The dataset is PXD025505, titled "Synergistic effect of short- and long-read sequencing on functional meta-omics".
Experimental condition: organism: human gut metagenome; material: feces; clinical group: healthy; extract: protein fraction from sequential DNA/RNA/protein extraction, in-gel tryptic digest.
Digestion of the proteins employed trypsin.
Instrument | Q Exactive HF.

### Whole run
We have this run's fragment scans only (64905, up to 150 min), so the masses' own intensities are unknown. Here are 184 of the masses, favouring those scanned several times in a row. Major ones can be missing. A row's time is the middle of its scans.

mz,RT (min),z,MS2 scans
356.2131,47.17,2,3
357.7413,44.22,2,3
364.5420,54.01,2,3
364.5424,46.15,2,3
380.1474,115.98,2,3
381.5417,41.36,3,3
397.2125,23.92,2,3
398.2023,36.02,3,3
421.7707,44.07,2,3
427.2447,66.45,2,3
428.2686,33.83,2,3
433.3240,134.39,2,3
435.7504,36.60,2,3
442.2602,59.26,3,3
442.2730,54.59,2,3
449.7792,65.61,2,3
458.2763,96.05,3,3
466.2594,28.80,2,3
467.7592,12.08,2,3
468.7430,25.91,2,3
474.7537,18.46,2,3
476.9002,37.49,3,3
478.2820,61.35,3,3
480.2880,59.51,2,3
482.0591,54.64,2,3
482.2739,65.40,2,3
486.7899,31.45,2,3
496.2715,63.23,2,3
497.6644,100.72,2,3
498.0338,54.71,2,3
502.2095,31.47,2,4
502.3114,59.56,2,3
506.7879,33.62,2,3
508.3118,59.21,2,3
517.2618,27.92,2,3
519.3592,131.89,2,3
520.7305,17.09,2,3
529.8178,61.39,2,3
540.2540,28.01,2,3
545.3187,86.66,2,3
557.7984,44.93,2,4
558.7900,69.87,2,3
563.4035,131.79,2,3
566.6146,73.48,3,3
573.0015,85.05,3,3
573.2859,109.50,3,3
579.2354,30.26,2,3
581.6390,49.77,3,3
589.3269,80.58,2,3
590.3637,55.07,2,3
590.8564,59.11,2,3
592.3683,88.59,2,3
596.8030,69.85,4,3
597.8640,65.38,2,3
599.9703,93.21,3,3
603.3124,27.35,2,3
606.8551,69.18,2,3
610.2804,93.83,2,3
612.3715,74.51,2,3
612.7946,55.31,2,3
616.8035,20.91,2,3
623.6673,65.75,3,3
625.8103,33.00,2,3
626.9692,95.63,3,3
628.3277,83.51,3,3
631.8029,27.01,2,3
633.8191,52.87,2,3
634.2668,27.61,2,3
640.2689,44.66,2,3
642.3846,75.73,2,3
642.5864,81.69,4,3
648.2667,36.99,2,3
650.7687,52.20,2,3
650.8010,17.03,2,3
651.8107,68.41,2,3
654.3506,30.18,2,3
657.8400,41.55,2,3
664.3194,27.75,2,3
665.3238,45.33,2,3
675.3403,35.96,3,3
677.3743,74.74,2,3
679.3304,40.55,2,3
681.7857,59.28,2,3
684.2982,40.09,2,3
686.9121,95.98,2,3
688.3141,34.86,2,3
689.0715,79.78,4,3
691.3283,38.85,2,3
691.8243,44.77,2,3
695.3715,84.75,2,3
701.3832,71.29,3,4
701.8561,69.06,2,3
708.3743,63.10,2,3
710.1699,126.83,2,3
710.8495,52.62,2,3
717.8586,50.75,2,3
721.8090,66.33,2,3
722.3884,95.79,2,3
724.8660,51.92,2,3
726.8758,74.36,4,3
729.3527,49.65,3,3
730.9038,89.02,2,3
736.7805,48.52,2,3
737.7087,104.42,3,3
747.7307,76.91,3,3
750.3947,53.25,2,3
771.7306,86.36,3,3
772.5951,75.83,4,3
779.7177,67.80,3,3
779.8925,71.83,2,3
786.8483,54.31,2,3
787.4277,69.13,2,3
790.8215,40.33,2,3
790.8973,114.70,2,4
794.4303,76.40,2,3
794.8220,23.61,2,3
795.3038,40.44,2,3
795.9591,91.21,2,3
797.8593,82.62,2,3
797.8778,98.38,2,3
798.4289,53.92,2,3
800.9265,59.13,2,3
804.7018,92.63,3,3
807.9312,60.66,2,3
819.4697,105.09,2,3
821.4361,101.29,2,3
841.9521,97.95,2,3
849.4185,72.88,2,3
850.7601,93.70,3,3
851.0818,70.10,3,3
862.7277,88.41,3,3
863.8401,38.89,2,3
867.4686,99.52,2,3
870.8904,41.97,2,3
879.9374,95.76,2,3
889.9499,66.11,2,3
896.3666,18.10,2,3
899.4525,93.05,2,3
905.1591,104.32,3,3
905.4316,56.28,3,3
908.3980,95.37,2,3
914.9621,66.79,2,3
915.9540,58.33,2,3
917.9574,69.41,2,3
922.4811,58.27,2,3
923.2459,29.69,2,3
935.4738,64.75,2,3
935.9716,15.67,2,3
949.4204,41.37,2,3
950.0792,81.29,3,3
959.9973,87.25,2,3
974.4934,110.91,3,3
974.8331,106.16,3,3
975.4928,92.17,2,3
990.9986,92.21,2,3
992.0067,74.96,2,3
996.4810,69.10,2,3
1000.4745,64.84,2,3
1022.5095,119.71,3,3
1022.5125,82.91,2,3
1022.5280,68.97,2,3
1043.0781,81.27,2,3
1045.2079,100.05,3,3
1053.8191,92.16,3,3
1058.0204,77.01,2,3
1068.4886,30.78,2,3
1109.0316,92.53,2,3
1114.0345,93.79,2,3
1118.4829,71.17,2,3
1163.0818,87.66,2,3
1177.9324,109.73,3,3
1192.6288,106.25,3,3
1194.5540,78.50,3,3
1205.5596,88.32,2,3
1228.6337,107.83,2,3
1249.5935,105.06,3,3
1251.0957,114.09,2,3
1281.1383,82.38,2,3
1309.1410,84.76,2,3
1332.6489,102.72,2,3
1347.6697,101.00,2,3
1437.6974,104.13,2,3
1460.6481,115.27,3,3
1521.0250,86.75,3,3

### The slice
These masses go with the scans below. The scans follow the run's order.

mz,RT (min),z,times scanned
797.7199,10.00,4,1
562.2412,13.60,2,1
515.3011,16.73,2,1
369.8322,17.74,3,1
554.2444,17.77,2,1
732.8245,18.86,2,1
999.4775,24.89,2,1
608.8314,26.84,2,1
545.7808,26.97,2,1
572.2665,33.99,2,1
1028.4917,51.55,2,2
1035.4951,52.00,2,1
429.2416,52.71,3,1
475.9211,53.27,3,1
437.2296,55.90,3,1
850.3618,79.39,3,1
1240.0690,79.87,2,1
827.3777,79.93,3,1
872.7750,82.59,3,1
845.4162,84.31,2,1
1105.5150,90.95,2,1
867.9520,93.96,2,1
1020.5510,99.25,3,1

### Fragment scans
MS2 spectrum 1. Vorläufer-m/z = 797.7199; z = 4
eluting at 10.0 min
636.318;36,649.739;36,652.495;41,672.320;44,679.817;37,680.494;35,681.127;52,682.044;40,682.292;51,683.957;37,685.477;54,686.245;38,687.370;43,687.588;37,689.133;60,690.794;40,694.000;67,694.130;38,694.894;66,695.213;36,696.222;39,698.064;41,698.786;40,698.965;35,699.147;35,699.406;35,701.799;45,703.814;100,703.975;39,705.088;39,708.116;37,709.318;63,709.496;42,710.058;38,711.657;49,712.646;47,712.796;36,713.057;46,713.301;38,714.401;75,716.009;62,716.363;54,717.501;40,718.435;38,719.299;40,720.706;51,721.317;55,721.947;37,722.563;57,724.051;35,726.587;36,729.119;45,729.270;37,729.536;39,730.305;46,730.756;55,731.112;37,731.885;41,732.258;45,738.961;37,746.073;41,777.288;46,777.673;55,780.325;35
Proposed peptide: unassigned

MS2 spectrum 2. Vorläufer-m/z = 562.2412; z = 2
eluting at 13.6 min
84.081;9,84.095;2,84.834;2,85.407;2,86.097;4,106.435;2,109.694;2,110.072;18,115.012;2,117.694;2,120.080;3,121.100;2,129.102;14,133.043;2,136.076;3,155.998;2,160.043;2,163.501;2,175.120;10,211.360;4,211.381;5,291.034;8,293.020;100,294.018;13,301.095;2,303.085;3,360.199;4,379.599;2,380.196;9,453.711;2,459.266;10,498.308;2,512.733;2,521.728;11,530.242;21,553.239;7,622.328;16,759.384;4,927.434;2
Proposed peptide: C(cam)GM(ox)HYVNAR
Confidence in the match: 0.99
Assigned peaks:
- 530.24: precursor-CH4SO++
- 110.07: immonium H
- 622.33: y5
- 459.27: y4
- 175.12: y1
- 380.20: y6++
- 553.24: precursor-H2O++
- 759.38: y6
- 360.20: y3
- 136.08: immonium Y
- 453.71: y7++
- 301.10: b3-CH4SO
- 133.04: a1

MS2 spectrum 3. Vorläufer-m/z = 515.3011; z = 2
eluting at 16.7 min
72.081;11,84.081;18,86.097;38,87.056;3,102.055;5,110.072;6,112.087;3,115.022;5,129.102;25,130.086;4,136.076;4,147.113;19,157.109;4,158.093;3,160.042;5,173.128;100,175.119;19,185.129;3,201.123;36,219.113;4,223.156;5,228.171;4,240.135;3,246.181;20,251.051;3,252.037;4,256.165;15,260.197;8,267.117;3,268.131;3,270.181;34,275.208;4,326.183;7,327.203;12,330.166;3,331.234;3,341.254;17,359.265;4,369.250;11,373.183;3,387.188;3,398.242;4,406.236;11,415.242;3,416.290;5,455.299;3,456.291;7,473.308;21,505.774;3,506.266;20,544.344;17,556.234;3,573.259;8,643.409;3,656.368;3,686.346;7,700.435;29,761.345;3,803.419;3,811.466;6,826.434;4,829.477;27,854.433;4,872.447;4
Proposed peptide: SLEGVAPTKK
Confidence in the match: 0.98
Assigned peaks:
- 173.13: a2
- 86.10: immonium L/I
- 201.12: b2
- 700.44: y7
- 829.48: y8
- 129.10: y1-H2O
- 473.31: y4
- 147.11: y1
- 84.08: immonium K-NH3
- 544.34: y5
- 327.20: int(PTK)
- 406.24: y8-H2O++
- 72.08: immonium V
- 811.47: y8-H2O
- 102.06: immonium E
- 130.09: y1-NH3
- 398.24: int(APTK)
- 275.21: y2
- 387.19: b4
- 643.41: y6
- 455.30: y4-H2O
- 415.24: y8++
- 330.17: b3
Likely interfering peptide: RSEAELPAR (2+, m/z 514.78): y1 175.12, b3 373.18, y4 456.29, b5 573.26, y6 656.37, b6 686.35, b8 854.43, y8 872.45

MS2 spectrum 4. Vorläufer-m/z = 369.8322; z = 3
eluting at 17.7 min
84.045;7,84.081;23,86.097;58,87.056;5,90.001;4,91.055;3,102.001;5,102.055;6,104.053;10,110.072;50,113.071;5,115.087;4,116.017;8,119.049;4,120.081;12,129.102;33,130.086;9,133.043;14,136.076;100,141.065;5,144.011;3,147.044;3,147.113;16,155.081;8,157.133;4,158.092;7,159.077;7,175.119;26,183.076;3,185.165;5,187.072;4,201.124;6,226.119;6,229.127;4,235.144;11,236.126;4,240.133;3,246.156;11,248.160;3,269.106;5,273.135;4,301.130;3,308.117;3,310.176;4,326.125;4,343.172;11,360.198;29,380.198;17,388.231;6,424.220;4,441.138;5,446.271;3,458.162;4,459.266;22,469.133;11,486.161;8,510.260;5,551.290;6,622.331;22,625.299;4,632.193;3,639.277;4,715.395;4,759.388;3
Against scan 2, this peptide measures about 15.99 Da lighter. The peaks in common include that scan's y1, y3, y4, y5, y6 and y6++.
Proposed peptide: C(cam)GMHYVNAR
Confidence in the match: 0.99
Assigned peaks:
- 136.08: immonium Y
- 110.07: immonium H
- 360.20: y3
- 175.12: y1
- 622.33: y5
- 459.27: y4
- 380.20: y6++
- 133.04: a1
- 246.16: y2
- 343.17: y3-NH3
- 104.05: immonium M
- 486.16: b4
- 158.09: y1-NH3
- 87.06: immonium N
- 269.11: int(MH)
- 273.14: int(HY-CO)
- 229.13: y2-NH3
- 458.16: a4
- 759.39: y6
- 301.13: int(HY)

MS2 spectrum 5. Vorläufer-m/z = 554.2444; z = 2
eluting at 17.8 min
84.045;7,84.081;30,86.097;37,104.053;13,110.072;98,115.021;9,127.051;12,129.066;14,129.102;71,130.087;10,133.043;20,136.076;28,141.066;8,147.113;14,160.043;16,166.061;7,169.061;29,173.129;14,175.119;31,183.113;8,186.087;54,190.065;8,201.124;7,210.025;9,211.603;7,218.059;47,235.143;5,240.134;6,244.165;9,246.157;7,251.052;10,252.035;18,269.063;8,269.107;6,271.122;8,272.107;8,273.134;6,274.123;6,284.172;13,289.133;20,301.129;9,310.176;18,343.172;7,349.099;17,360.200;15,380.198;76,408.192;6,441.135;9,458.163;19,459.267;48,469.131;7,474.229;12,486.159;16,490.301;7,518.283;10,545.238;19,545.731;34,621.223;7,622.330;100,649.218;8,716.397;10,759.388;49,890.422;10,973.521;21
Same neutral mass as scan 4, at another charge and at about the same time. The peaks in common include scan 4's b4, y1, y2, y3, y4, y5, y6 and y6++.
Proposed peptide: C(cam)GMHYVNAR
Confidence in the match: 0.99
Assigned peaks:
- 622.33: y5
- 110.07: immonium H
- 380.20: y6++
- 186.09: int(NA)
- 759.39: y6
- 459.27: y4
- 218.06: b2
- 545.73: precursor-NH3++
- 175.12: y1
- 136.08: immonium Y
- 133.04: a1
- 545.24: precursor-H2O++
- 458.16: a4
- 349.10: b3
- 486.16: b4
- 360.20: y3
- 104.05: immonium M
- 474.23: y8++
- 890.42: y7
- 301.13: int(HY)
- 190.07: a2
- 649.22: b5
- 621.22: a5
- 343.17: y3-NH3
- 246.16: y2
- 269.11: int(MH)
- 273.13: int(HY-CO)

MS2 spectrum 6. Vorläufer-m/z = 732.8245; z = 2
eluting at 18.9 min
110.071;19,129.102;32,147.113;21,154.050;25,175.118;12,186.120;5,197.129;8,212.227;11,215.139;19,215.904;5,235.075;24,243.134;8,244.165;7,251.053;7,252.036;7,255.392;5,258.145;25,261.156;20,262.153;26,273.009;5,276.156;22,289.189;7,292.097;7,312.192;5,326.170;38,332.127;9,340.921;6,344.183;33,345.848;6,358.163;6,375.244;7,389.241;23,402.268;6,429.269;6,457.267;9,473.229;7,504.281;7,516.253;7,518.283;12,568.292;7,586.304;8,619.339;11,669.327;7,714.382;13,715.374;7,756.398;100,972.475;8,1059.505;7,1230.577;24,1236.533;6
Proposed peptide: SM(ox)GNSTDPQEINR
Confidence in the match: 0.99
Assigned peaks:
- 756.40: y6
- 235.08: b2
- 1230.58: y11
- 175.12: y1
- 972.48: y8
- 1059.51: y9
- 292.10: b3

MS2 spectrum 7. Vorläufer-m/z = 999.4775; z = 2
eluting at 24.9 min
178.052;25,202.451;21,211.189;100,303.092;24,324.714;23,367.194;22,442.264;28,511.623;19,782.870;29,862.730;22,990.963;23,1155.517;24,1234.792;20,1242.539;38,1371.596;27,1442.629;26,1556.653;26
Proposed peptide: VDKVNAESVSGSQNSEYGK
Confidence in the match: 0.90
Assigned peaks:
- 1242.54: y12
- 442.26: b4
- 1371.60: y13
- 1442.63: y14
- 1556.65: y15
- 1155.52: y11
- 990.96: precursor-NH3++
- 367.19: y3

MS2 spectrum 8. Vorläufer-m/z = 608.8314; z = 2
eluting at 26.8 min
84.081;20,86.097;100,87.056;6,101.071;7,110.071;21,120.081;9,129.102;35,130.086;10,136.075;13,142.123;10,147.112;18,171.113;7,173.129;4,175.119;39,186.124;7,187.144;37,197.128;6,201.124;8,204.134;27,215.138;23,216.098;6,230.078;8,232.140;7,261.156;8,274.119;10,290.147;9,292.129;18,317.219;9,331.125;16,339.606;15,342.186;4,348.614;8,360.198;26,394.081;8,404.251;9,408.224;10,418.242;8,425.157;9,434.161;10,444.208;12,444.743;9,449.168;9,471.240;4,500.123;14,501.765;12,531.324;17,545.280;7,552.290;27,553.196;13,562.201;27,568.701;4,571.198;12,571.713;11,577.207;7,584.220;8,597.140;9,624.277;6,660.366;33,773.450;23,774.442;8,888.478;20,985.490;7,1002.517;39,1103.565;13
Proposed peptide: ITNDIELKDR
Confidence in the match: 0.99
Assigned peaks:
- 86.10: immonium L/I
- 1002.52: y8
- 175.12: y1
- 187.14: a2
- 660.37: y5
- 552.29: y9++
- 215.14: b2
- 773.45: y6
- 84.08: immonium K-NH3
- 888.48: y7
- 531.32: y4
- 331.13: int(TND)
- 1103.57: y9
- 501.77: y8++
- 444.21: b4
- 444.74: y7++
- 290.15: y2
- 418.24: y3
- 230.08: int(ND)
- 985.49: y8-NH3
- 216.10: int(TN)
- 197.13: b2-H2O
- 87.06: immonium N

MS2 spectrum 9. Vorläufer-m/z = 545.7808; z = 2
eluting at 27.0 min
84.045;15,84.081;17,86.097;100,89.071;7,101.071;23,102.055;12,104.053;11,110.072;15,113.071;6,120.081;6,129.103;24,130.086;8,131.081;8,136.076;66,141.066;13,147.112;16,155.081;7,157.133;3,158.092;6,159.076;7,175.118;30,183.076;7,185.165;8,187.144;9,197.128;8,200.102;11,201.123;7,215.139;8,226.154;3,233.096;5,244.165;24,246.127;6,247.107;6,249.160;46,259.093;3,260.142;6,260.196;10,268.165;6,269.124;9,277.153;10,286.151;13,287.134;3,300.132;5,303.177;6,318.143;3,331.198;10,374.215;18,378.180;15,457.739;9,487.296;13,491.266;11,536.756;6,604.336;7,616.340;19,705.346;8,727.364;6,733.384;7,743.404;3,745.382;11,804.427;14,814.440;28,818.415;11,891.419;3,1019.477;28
Proposed peptide: GTQAEIIC(cam)AK
Confidence in the match: 0.85
Not ruled out: GTQAEILC(cam)AK, probability 0.15
The sequence fits with Ile and with Leu.
Assigned peaks (first sequence):
- 86.10: immonium L/I
- 129.10: y1-H2O
- 101.07: immonium Q
- 84.08: immonium K-NH3
- 147.11: y1
- 84.05: immonium E-H2O
- 378.18: y3
- 804.43: y7
- 141.07: b2-H2O
- 102.06: immonium E
- 491.27: y4
- 269.12: b3-H2O
- 457.74: y8-H2O++
- 130.09: y1-NH3
- 131.08: a2
- 733.38: y6
- 159.08: b2
- 201.12: y2-NH3
- 287.13: b3

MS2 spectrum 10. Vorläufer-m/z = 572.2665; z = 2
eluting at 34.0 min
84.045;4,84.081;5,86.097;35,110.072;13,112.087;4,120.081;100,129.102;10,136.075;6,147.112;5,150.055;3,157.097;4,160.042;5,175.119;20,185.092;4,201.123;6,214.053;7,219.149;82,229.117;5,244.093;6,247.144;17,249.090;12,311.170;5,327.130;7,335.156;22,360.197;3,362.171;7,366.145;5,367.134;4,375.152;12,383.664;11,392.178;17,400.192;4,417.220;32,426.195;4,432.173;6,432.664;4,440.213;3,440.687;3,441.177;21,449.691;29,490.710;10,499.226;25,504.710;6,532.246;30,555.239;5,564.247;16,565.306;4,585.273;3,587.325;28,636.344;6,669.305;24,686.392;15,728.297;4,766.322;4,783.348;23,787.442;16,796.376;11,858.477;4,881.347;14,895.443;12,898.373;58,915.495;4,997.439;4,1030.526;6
Proposed peptide: unidentified

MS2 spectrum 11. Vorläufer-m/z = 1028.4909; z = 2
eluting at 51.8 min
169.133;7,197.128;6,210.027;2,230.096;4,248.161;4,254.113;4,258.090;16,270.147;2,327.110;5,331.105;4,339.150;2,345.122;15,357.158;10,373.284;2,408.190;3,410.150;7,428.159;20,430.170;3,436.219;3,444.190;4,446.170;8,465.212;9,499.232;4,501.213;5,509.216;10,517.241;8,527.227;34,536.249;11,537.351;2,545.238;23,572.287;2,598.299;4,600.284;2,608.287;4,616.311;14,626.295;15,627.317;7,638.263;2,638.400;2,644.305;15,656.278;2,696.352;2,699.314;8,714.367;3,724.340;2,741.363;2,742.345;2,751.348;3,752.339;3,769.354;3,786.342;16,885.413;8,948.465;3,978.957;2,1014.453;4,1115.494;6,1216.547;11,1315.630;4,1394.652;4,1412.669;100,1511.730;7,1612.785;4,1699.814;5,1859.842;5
Proposed peptide: VPC(cam)STVPVTTEVSYAGC(cam)TK
Confidence in the match: 0.99
Assigned peaks:
- 1412.67: y13
- 527.23: b5-H2O
- 545.24: b5
- 786.34: y7
- 258.09: int(PC(cam))
- 626.30: b6-H2O
- 644.31: b6
- 345.12: int(PC(cam)S)
- 616.31: a6
- 1216.55: y11
- 536.25: y5
- 357.16: b3
- 465.21: y4
- 885.41: y8
- 446.17: int(PC(cam)ST)
- 699.31: y6
- 517.24: a5
- 1511.73: y14
- 169.13: a2
- 197.13: b2
- 1115.49: y10
- 1699.81: y16
- 1859.84: y17
- 327.11: int(PC(cam)S-H2O)
- 230.10: int(PC(cam)-CO)
- 1394.65: y13-H2O
- 444.19: b4
- 1014.45: y9
- 1315.63: y12
- 1612.79: y15
- 248.16: y2
- 408.19: y3
- 741.36: b7
- 978.96: y18++
- 339.15: b3-H2O

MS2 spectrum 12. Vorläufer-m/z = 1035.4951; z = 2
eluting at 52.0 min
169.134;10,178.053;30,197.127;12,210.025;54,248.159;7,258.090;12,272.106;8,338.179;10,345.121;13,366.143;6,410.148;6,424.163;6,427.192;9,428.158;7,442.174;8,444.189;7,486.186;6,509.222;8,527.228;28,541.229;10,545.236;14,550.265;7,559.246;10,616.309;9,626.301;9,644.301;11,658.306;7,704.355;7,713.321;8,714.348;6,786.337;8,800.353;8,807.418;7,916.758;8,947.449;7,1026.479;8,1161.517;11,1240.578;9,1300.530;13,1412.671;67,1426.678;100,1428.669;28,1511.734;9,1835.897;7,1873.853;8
Proposed peptide: VPC(cam)STVPVTTEVSYAGC(pam)TK
Confidence in the match: 0.40
Assigned peaks:
- 1426.68: y13
- 527.23: b5-H2O
- 545.24: b5
- 345.12: int(PC(cam)S)
- 197.13: b2
- 644.30: b6
- 169.13: a2
- 616.31: a6
- 626.30: b6-H2O
- 800.35: y7
- 713.32: y6
- 1873.85: y17
- 1026.48: precursor-H2O++
- 444.19: b4
- 248.16: y2
- 550.27: y5

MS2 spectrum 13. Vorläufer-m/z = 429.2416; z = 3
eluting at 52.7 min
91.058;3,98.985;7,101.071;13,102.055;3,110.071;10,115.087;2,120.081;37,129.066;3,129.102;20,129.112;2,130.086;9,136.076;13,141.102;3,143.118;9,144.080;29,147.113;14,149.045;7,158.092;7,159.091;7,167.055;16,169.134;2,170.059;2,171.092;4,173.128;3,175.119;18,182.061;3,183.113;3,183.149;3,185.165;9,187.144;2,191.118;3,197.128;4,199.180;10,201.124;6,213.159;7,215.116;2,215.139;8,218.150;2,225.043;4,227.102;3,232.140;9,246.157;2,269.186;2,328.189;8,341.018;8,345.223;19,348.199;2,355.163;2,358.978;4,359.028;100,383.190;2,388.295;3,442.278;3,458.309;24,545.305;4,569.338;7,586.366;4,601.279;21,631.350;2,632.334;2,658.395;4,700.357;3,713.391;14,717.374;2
Proposed peptide: KDELDVQLLGR
Confidence in the match: 0.99
Assigned peaks:
- 458.31: y4
- 601.28: b5
- 345.22: y3
- 175.12: y1
- 101.07: immonium Q
- 232.14: y2
- 328.19: int(LDV)
- 158.09: y1-NH3
- 569.34: y5-NH3
- 586.37: y5
- 102.06: immonium E
- 700.36: b6
- 227.10: b2-NH3
- 215.12: y2-NH3
- 129.11: immonium R
- 355.16: b3-H2O
- 348.20: y9+++

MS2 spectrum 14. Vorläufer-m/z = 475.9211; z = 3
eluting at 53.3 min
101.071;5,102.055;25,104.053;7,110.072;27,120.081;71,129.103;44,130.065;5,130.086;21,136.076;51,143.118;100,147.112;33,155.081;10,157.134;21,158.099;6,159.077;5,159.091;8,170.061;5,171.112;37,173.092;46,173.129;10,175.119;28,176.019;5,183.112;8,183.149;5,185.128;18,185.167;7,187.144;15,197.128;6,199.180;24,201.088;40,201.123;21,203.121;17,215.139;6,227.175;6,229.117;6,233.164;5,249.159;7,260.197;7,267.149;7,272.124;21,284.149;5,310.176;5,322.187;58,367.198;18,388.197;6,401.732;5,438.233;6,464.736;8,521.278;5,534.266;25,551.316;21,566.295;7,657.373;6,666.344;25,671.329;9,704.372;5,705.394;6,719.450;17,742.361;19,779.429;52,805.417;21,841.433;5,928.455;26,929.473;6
Proposed peptide: AEALISVAHPDFR
Confidence in the match: 0.75
Not ruled out: AEAIISVAHPDFR, probability 0.25
The sequence fits with Ile and with Leu.
Assigned peaks (first sequence):
- 120.08: immonium F
- 322.19: y2
- 173.09: a2
- 201.09: b2
- 175.12: y1
- 110.07: immonium H
- 928.46: y8
- 534.27: y4
- 102.06: immonium E
- 272.12: b3
- 742.36: y6
- 367.20: b4-H2O
- 671.33: y5
- 464.74: y8++
- 521.28: y9++
- 841.43: y7

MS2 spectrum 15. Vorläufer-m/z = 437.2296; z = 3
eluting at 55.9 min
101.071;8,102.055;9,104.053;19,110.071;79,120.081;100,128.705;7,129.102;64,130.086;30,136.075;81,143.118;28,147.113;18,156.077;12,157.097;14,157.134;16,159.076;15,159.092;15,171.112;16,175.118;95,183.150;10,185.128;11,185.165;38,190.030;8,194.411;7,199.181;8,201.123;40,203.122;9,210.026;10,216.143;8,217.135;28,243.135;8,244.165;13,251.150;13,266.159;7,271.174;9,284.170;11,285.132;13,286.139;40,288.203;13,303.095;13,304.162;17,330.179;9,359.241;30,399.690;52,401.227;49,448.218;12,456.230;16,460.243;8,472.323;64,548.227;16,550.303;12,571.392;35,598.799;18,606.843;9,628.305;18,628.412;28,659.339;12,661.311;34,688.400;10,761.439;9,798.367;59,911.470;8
Proposed peptide: LGDLLHLDEER
Confidence in the match: 0.99
Assigned peaks:
- 175.12: y1
- 110.07: immonium H
- 798.37: y6
- 399.69: y6++
- 286.14: b3
- 661.31: y5
- 143.12: a2
- 598.80: y10++
- 304.16: y2
- 548.23: y4
- 171.11: b2
- 456.23: y7++
- 102.06: immonium E
- 911.47: y7

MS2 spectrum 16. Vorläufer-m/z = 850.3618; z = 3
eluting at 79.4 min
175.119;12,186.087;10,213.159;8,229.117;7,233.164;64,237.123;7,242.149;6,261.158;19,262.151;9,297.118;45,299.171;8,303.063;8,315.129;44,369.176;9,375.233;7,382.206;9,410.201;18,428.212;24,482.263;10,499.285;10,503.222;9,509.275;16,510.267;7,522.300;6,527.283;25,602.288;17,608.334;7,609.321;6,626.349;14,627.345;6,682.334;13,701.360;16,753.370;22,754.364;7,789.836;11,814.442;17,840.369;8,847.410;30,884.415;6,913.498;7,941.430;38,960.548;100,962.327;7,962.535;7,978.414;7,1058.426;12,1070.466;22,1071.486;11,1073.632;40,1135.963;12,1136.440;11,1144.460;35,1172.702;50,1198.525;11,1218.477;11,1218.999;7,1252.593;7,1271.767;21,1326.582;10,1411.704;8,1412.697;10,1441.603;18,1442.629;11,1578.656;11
Proposed peptide: LFGDC(cam)FETHDQQEGMAC(cam)FLSR as its M+1 isotope
Confidence in the match: 0.90
Assigned peaks:
- 233.16: a2
- 297.12: int(QEG-H2O)
- 315.13: int(QEG)
- 941.43: y8
- 1144.46: y19++
- 1070.47: y9
- 753.37: y6
- 261.16: b2
- 1441.60: y12
- 682.33: y5
- 175.12: y1
- 1135.96: y19-NH3++
- 1058.43: y17++
- 789.84: y13++
- 1578.66: y13
- 1198.53: y10
- 1326.58: y11
- 262.15: y2
- 840.37: y14++
- 978.41: y16++
- 375.23: y3
- 884.42: y7
- 522.30: y4

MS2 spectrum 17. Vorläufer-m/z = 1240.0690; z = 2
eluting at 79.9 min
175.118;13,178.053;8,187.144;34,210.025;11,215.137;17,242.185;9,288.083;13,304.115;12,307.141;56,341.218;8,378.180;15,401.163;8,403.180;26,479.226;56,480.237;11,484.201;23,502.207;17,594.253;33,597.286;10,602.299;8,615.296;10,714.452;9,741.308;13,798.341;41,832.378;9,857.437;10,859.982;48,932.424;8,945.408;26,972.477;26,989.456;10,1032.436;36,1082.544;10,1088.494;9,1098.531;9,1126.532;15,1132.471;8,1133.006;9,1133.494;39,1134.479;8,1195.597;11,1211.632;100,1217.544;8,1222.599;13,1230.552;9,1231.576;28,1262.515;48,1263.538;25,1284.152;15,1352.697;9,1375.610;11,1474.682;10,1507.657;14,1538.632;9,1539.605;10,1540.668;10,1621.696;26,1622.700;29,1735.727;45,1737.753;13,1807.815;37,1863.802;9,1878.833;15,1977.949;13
Proposed peptide: TIDGDLKNDMIETSFGFDTAC(cam)K as its M+1 isotope
Confidence in the match: 0.99
Assigned peaks:
- 307.14: y2
- 479.23: y4
- 1262.52: y11
- 1735.73: y15
- 798.34: y7
- 1133.49: y10
- 1032.44: y9
- 187.14: a2
- 594.25: y5
- 1622.70: y14 M+1
- 945.41: y8
- 972.48: b9
- 1621.70: y14
- 484.20: b5-H2O
- 215.14: b2
- 502.21: b5
- 378.18: y3
- 288.08: int(DGD)
- 1375.61: y12
- 597.29: b6-H2O
- 857.44: b8
- 615.30: b6
- 1863.80: y16
- 832.38: b15-NH3++
- 242.19: int(LK)
- 1230.55: precursor-H2O++
- 401.16: int(IDGD)
- 932.42: y16++

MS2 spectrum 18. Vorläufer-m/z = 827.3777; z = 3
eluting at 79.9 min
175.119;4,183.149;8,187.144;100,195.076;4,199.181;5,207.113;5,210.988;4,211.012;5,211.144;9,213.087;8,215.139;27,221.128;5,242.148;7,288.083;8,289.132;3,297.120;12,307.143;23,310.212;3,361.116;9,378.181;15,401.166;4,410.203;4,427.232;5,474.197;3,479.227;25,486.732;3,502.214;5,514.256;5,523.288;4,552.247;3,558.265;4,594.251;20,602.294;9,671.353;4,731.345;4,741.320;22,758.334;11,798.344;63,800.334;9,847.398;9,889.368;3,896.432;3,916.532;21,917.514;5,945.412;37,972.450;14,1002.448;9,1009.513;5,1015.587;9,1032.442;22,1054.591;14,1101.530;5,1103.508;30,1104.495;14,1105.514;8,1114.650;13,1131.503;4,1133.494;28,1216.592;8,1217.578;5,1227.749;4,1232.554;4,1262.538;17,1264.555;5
Proposed peptide: TIDGDLKNDMIETSFGFDTAC(cam)K as its M+2 isotope
Confidence in the match: 0.99
Assigned peaks:
- 187.14: a2
- 798.34: y7
- 945.41: y8
- 1103.51: b10
- 1133.49: y10
- 215.14: b2
- 479.23: y4
- 307.14: y2
- 1032.44: y9
- 741.32: y6
- 594.25: y5
- 1262.54: y11
- 378.18: y3
- 972.45: b9
- 361.12: int(NDM)
- 288.08: int(DGD)
- 1216.59: b11
- 502.21: b5
- 401.17: int(IDGD)
- 289.13: y2-H2O
- 486.73: b9++
- 552.25: b10++
- 474.20: int(NDMI)

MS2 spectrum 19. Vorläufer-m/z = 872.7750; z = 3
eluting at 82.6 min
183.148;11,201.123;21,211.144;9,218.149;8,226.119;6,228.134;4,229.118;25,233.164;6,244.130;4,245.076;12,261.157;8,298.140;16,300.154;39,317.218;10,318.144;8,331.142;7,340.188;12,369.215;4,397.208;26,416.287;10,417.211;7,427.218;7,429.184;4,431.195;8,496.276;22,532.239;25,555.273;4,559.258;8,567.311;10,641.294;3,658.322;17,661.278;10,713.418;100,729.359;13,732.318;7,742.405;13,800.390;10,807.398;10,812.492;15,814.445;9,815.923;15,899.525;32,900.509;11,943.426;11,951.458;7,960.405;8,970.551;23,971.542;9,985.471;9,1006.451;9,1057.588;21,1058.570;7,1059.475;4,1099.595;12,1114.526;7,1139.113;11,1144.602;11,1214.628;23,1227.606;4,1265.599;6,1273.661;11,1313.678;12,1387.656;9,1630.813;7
Proposed peptide: DIAMQVAAANPGYVDEASVPAEVVAK as its M+1 isotope
Confidence in the match: 0.99
Assigned peaks:
- 713.42: y7
- 300.15: b3
- 899.53: y9
- 397.21: int(VPAE)
- 229.12: b2
- 532.24: int(PGYVD)
- 1214.63: y12
- 970.55: y10
- 496.28: int(PAEVV)
- 201.12: a2
- 658.32: b6
- 298.14: int(PAE)
- 815.92: y16++
- 812.49: y8
- 729.36: b7
- 245.08: int(DE)
- 1313.68: y13
- 1099.60: y11
- 567.31: int(PAEVVA)
- 317.22: y3
- 416.29: y4
- 800.39: b8
- 661.28: int(PGYVDE)
- 807.40: y16-NH3++
- 985.47: b10
- 559.26: b5
- 318.14: int(PGY)
- 431.20: b4
- 218.15: y2
- 417.21: int(PGYV)
- 1630.81: y16
- 331.14: int(AMQ)
- 228.13: int(QV)
- 641.29: b6-NH3

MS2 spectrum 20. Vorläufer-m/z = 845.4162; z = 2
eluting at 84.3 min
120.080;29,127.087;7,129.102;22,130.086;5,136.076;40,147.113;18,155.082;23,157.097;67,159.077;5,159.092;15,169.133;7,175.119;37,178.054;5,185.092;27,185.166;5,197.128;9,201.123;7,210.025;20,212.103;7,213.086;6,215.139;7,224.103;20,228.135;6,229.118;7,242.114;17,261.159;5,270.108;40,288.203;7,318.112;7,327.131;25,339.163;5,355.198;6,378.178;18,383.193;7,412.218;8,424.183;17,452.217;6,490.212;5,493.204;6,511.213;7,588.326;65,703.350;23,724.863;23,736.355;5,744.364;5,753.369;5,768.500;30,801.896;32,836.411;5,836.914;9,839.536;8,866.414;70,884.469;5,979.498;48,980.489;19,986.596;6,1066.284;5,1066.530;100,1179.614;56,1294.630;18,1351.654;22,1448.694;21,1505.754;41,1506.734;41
Proposed peptide: SPGPGDLSIYDNWIR
Confidence in the match: 0.99
Assigned peaks:
- 1066.53: y8
- 866.41: y6
- 157.10: a2
- 588.33: y4
- 1179.61: y9
- 979.50: y7
- 1505.75: y13
- 136.08: immonium Y
- 270.11: int(PGD)
- 175.12: y1
- 801.90: y14++
- 185.09: b2
- 327.13: int(GPGD)
- 703.35: y5
- 724.86: y12++
- 155.08: int(PG)
- 1351.65: y11
- 1448.69: y12
- 224.10: b3-H2O
- 378.18: b5-H2O
- 1294.63: y10
- 242.11: b3
- 424.18: int(PGPGD)
- 159.09: immonium W
- 836.91: precursor-NH3++
- 201.12: int(LS)
- 383.19: int(PGDL)
- 288.20: y2
- 127.09: int(PG-CO)
- 229.12: int(DL)
- 212.10: int(GPG)
- 511.21: b6
- 493.20: b6-H2O
- 753.37: y13++
- 339.16: b4
- 744.36: y13-H2O++
- 836.41: precursor-H2O++

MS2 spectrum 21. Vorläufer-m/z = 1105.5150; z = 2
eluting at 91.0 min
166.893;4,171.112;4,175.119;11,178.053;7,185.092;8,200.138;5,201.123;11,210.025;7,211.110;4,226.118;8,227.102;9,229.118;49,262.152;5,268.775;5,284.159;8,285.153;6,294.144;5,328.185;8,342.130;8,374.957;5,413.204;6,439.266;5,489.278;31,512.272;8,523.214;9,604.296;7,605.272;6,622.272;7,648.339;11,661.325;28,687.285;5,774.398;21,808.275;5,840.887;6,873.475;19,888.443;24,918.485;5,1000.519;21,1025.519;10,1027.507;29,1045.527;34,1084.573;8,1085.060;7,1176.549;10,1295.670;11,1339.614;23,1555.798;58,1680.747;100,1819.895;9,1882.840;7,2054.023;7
Proposed peptide: VEVTTPEDYMGDVIGDINSR
Confidence in the match: 0.99
Assigned peaks:
- 1680.75: y15
- 229.12: b2
- 1045.53: y10
- 489.28: y4
- 1027.51: y10-H2O
- 661.33: y6
- 1339.61: y12
- 774.40: y7
- 873.48: y8
- 201.12: a2
- 175.12: y1
- 1176.55: y11
- 227.10: int(PE)
- 328.19: b3
- 512.27: b5-H2O
- 342.13: int(PED)
- 1882.84: y17
- 604.30: y5
- 840.89: y15++
- 262.15: y2
- 171.11: int(IG)
- 211.11: b2-H2O

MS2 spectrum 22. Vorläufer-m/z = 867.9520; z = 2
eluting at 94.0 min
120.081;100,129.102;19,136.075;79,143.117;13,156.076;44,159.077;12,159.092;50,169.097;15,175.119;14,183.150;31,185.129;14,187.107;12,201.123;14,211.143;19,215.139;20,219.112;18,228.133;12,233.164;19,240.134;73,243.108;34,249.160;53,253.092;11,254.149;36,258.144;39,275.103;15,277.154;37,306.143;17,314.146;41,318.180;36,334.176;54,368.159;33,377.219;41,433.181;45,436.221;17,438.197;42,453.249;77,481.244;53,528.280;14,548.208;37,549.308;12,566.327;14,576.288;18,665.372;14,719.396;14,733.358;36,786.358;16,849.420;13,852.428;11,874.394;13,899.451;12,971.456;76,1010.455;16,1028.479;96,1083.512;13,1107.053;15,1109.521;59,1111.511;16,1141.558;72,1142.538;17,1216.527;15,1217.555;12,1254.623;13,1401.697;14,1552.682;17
Proposed peptide: LYGFILGPGGLVDHNY
Confidence in the match: 0.99
Assigned peaks:
- 120.08: immonium F
- 1028.48: y10
- 136.08: immonium Y
- 453.25: a4
- 971.46: y9
- 1141.56: y11
- 334.18: b3
- 249.16: a2
- 481.24: b4
- 433.18: y3
- 277.15: b2
- 548.21: y4
- 318.18: int(GFI)
- 368.16: int(YGF)
- 1010.46: y10-H2O
- 1401.70: y13
- 874.39: y8
- 228.13: int(GGL)

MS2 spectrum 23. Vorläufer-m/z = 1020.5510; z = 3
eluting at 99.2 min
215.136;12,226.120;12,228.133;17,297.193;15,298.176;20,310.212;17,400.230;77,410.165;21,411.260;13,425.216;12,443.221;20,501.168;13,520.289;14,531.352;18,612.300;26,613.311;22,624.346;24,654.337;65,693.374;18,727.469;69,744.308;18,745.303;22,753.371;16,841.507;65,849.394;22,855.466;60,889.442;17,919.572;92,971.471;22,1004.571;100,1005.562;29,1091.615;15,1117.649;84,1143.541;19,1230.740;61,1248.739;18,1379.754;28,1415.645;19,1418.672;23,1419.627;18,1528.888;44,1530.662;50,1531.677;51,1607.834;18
Proposed peptide: GGIC(cam)TMAADPAKLEDPSLIIYNPVLTLGK as its M+2 isotope
Confidence in the match: 0.90
Assigned peaks:
- 1004.57: y9
- 1117.65: y10
- 727.47: y7
- 654.34: int(PAKLED)
- 841.51: y8
- 1230.74: y11
- 1531.68: b15 M+1
- 1530.66: b15
- 298.18: int(PSL)
- 1415.65: b14
- 744.31: b8-H2O
- 531.35: y5
- 228.13: b3
- 310.21: int(PVL)
- 411.26: int(PSLI)

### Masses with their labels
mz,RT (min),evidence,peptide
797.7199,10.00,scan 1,unknown
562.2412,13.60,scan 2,C(cam)GM(ox)HYVNAR
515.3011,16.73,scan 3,SLEGVAPTKK
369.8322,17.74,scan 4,C(cam)GMHYVNAR
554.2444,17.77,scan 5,C(cam)GMHYVNAR
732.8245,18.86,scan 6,SM(ox)GNSTDPQEINR
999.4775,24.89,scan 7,VDKVNAESVSGSQNSEYGK
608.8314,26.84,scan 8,ITNDIELKDR
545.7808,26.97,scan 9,GTQAEIIC(cam)AK
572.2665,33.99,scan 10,unknown
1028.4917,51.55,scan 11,VPC(cam)STVPVTTEVSYAGC(cam)TK
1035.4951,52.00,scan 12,VPC(cam)STVPVTTEVSYAGC(pam)TK (only a guess)
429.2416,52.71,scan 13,KDELDVQLLGR
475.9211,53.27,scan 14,AEALISVAHPDFR (I or L uncertain)
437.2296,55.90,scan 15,LGDLLHLDEER
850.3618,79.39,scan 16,LFGDC(cam)FETHDQQEGMAC(cam)FLSR as its M+1 isotope
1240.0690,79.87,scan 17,TIDGDLKNDMIETSFGFDTAC(cam)K as its M+1 isotope
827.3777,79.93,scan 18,TIDGDLKNDMIETSFGFDTAC(cam)K as its M+2 isotope
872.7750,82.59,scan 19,DIAMQVAAANPGYVDEASVPAEVVAK as its M+1 isotope
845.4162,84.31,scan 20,SPGPGDLSIYDNWIR
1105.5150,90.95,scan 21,VEVTTPEDYMGDVIGDINSR
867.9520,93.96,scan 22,LYGFILGPGGLVDHNY
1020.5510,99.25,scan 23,GGIC(cam)TMAADPAKLEDPSLIIYNPVLTLGK as its M+2 isotope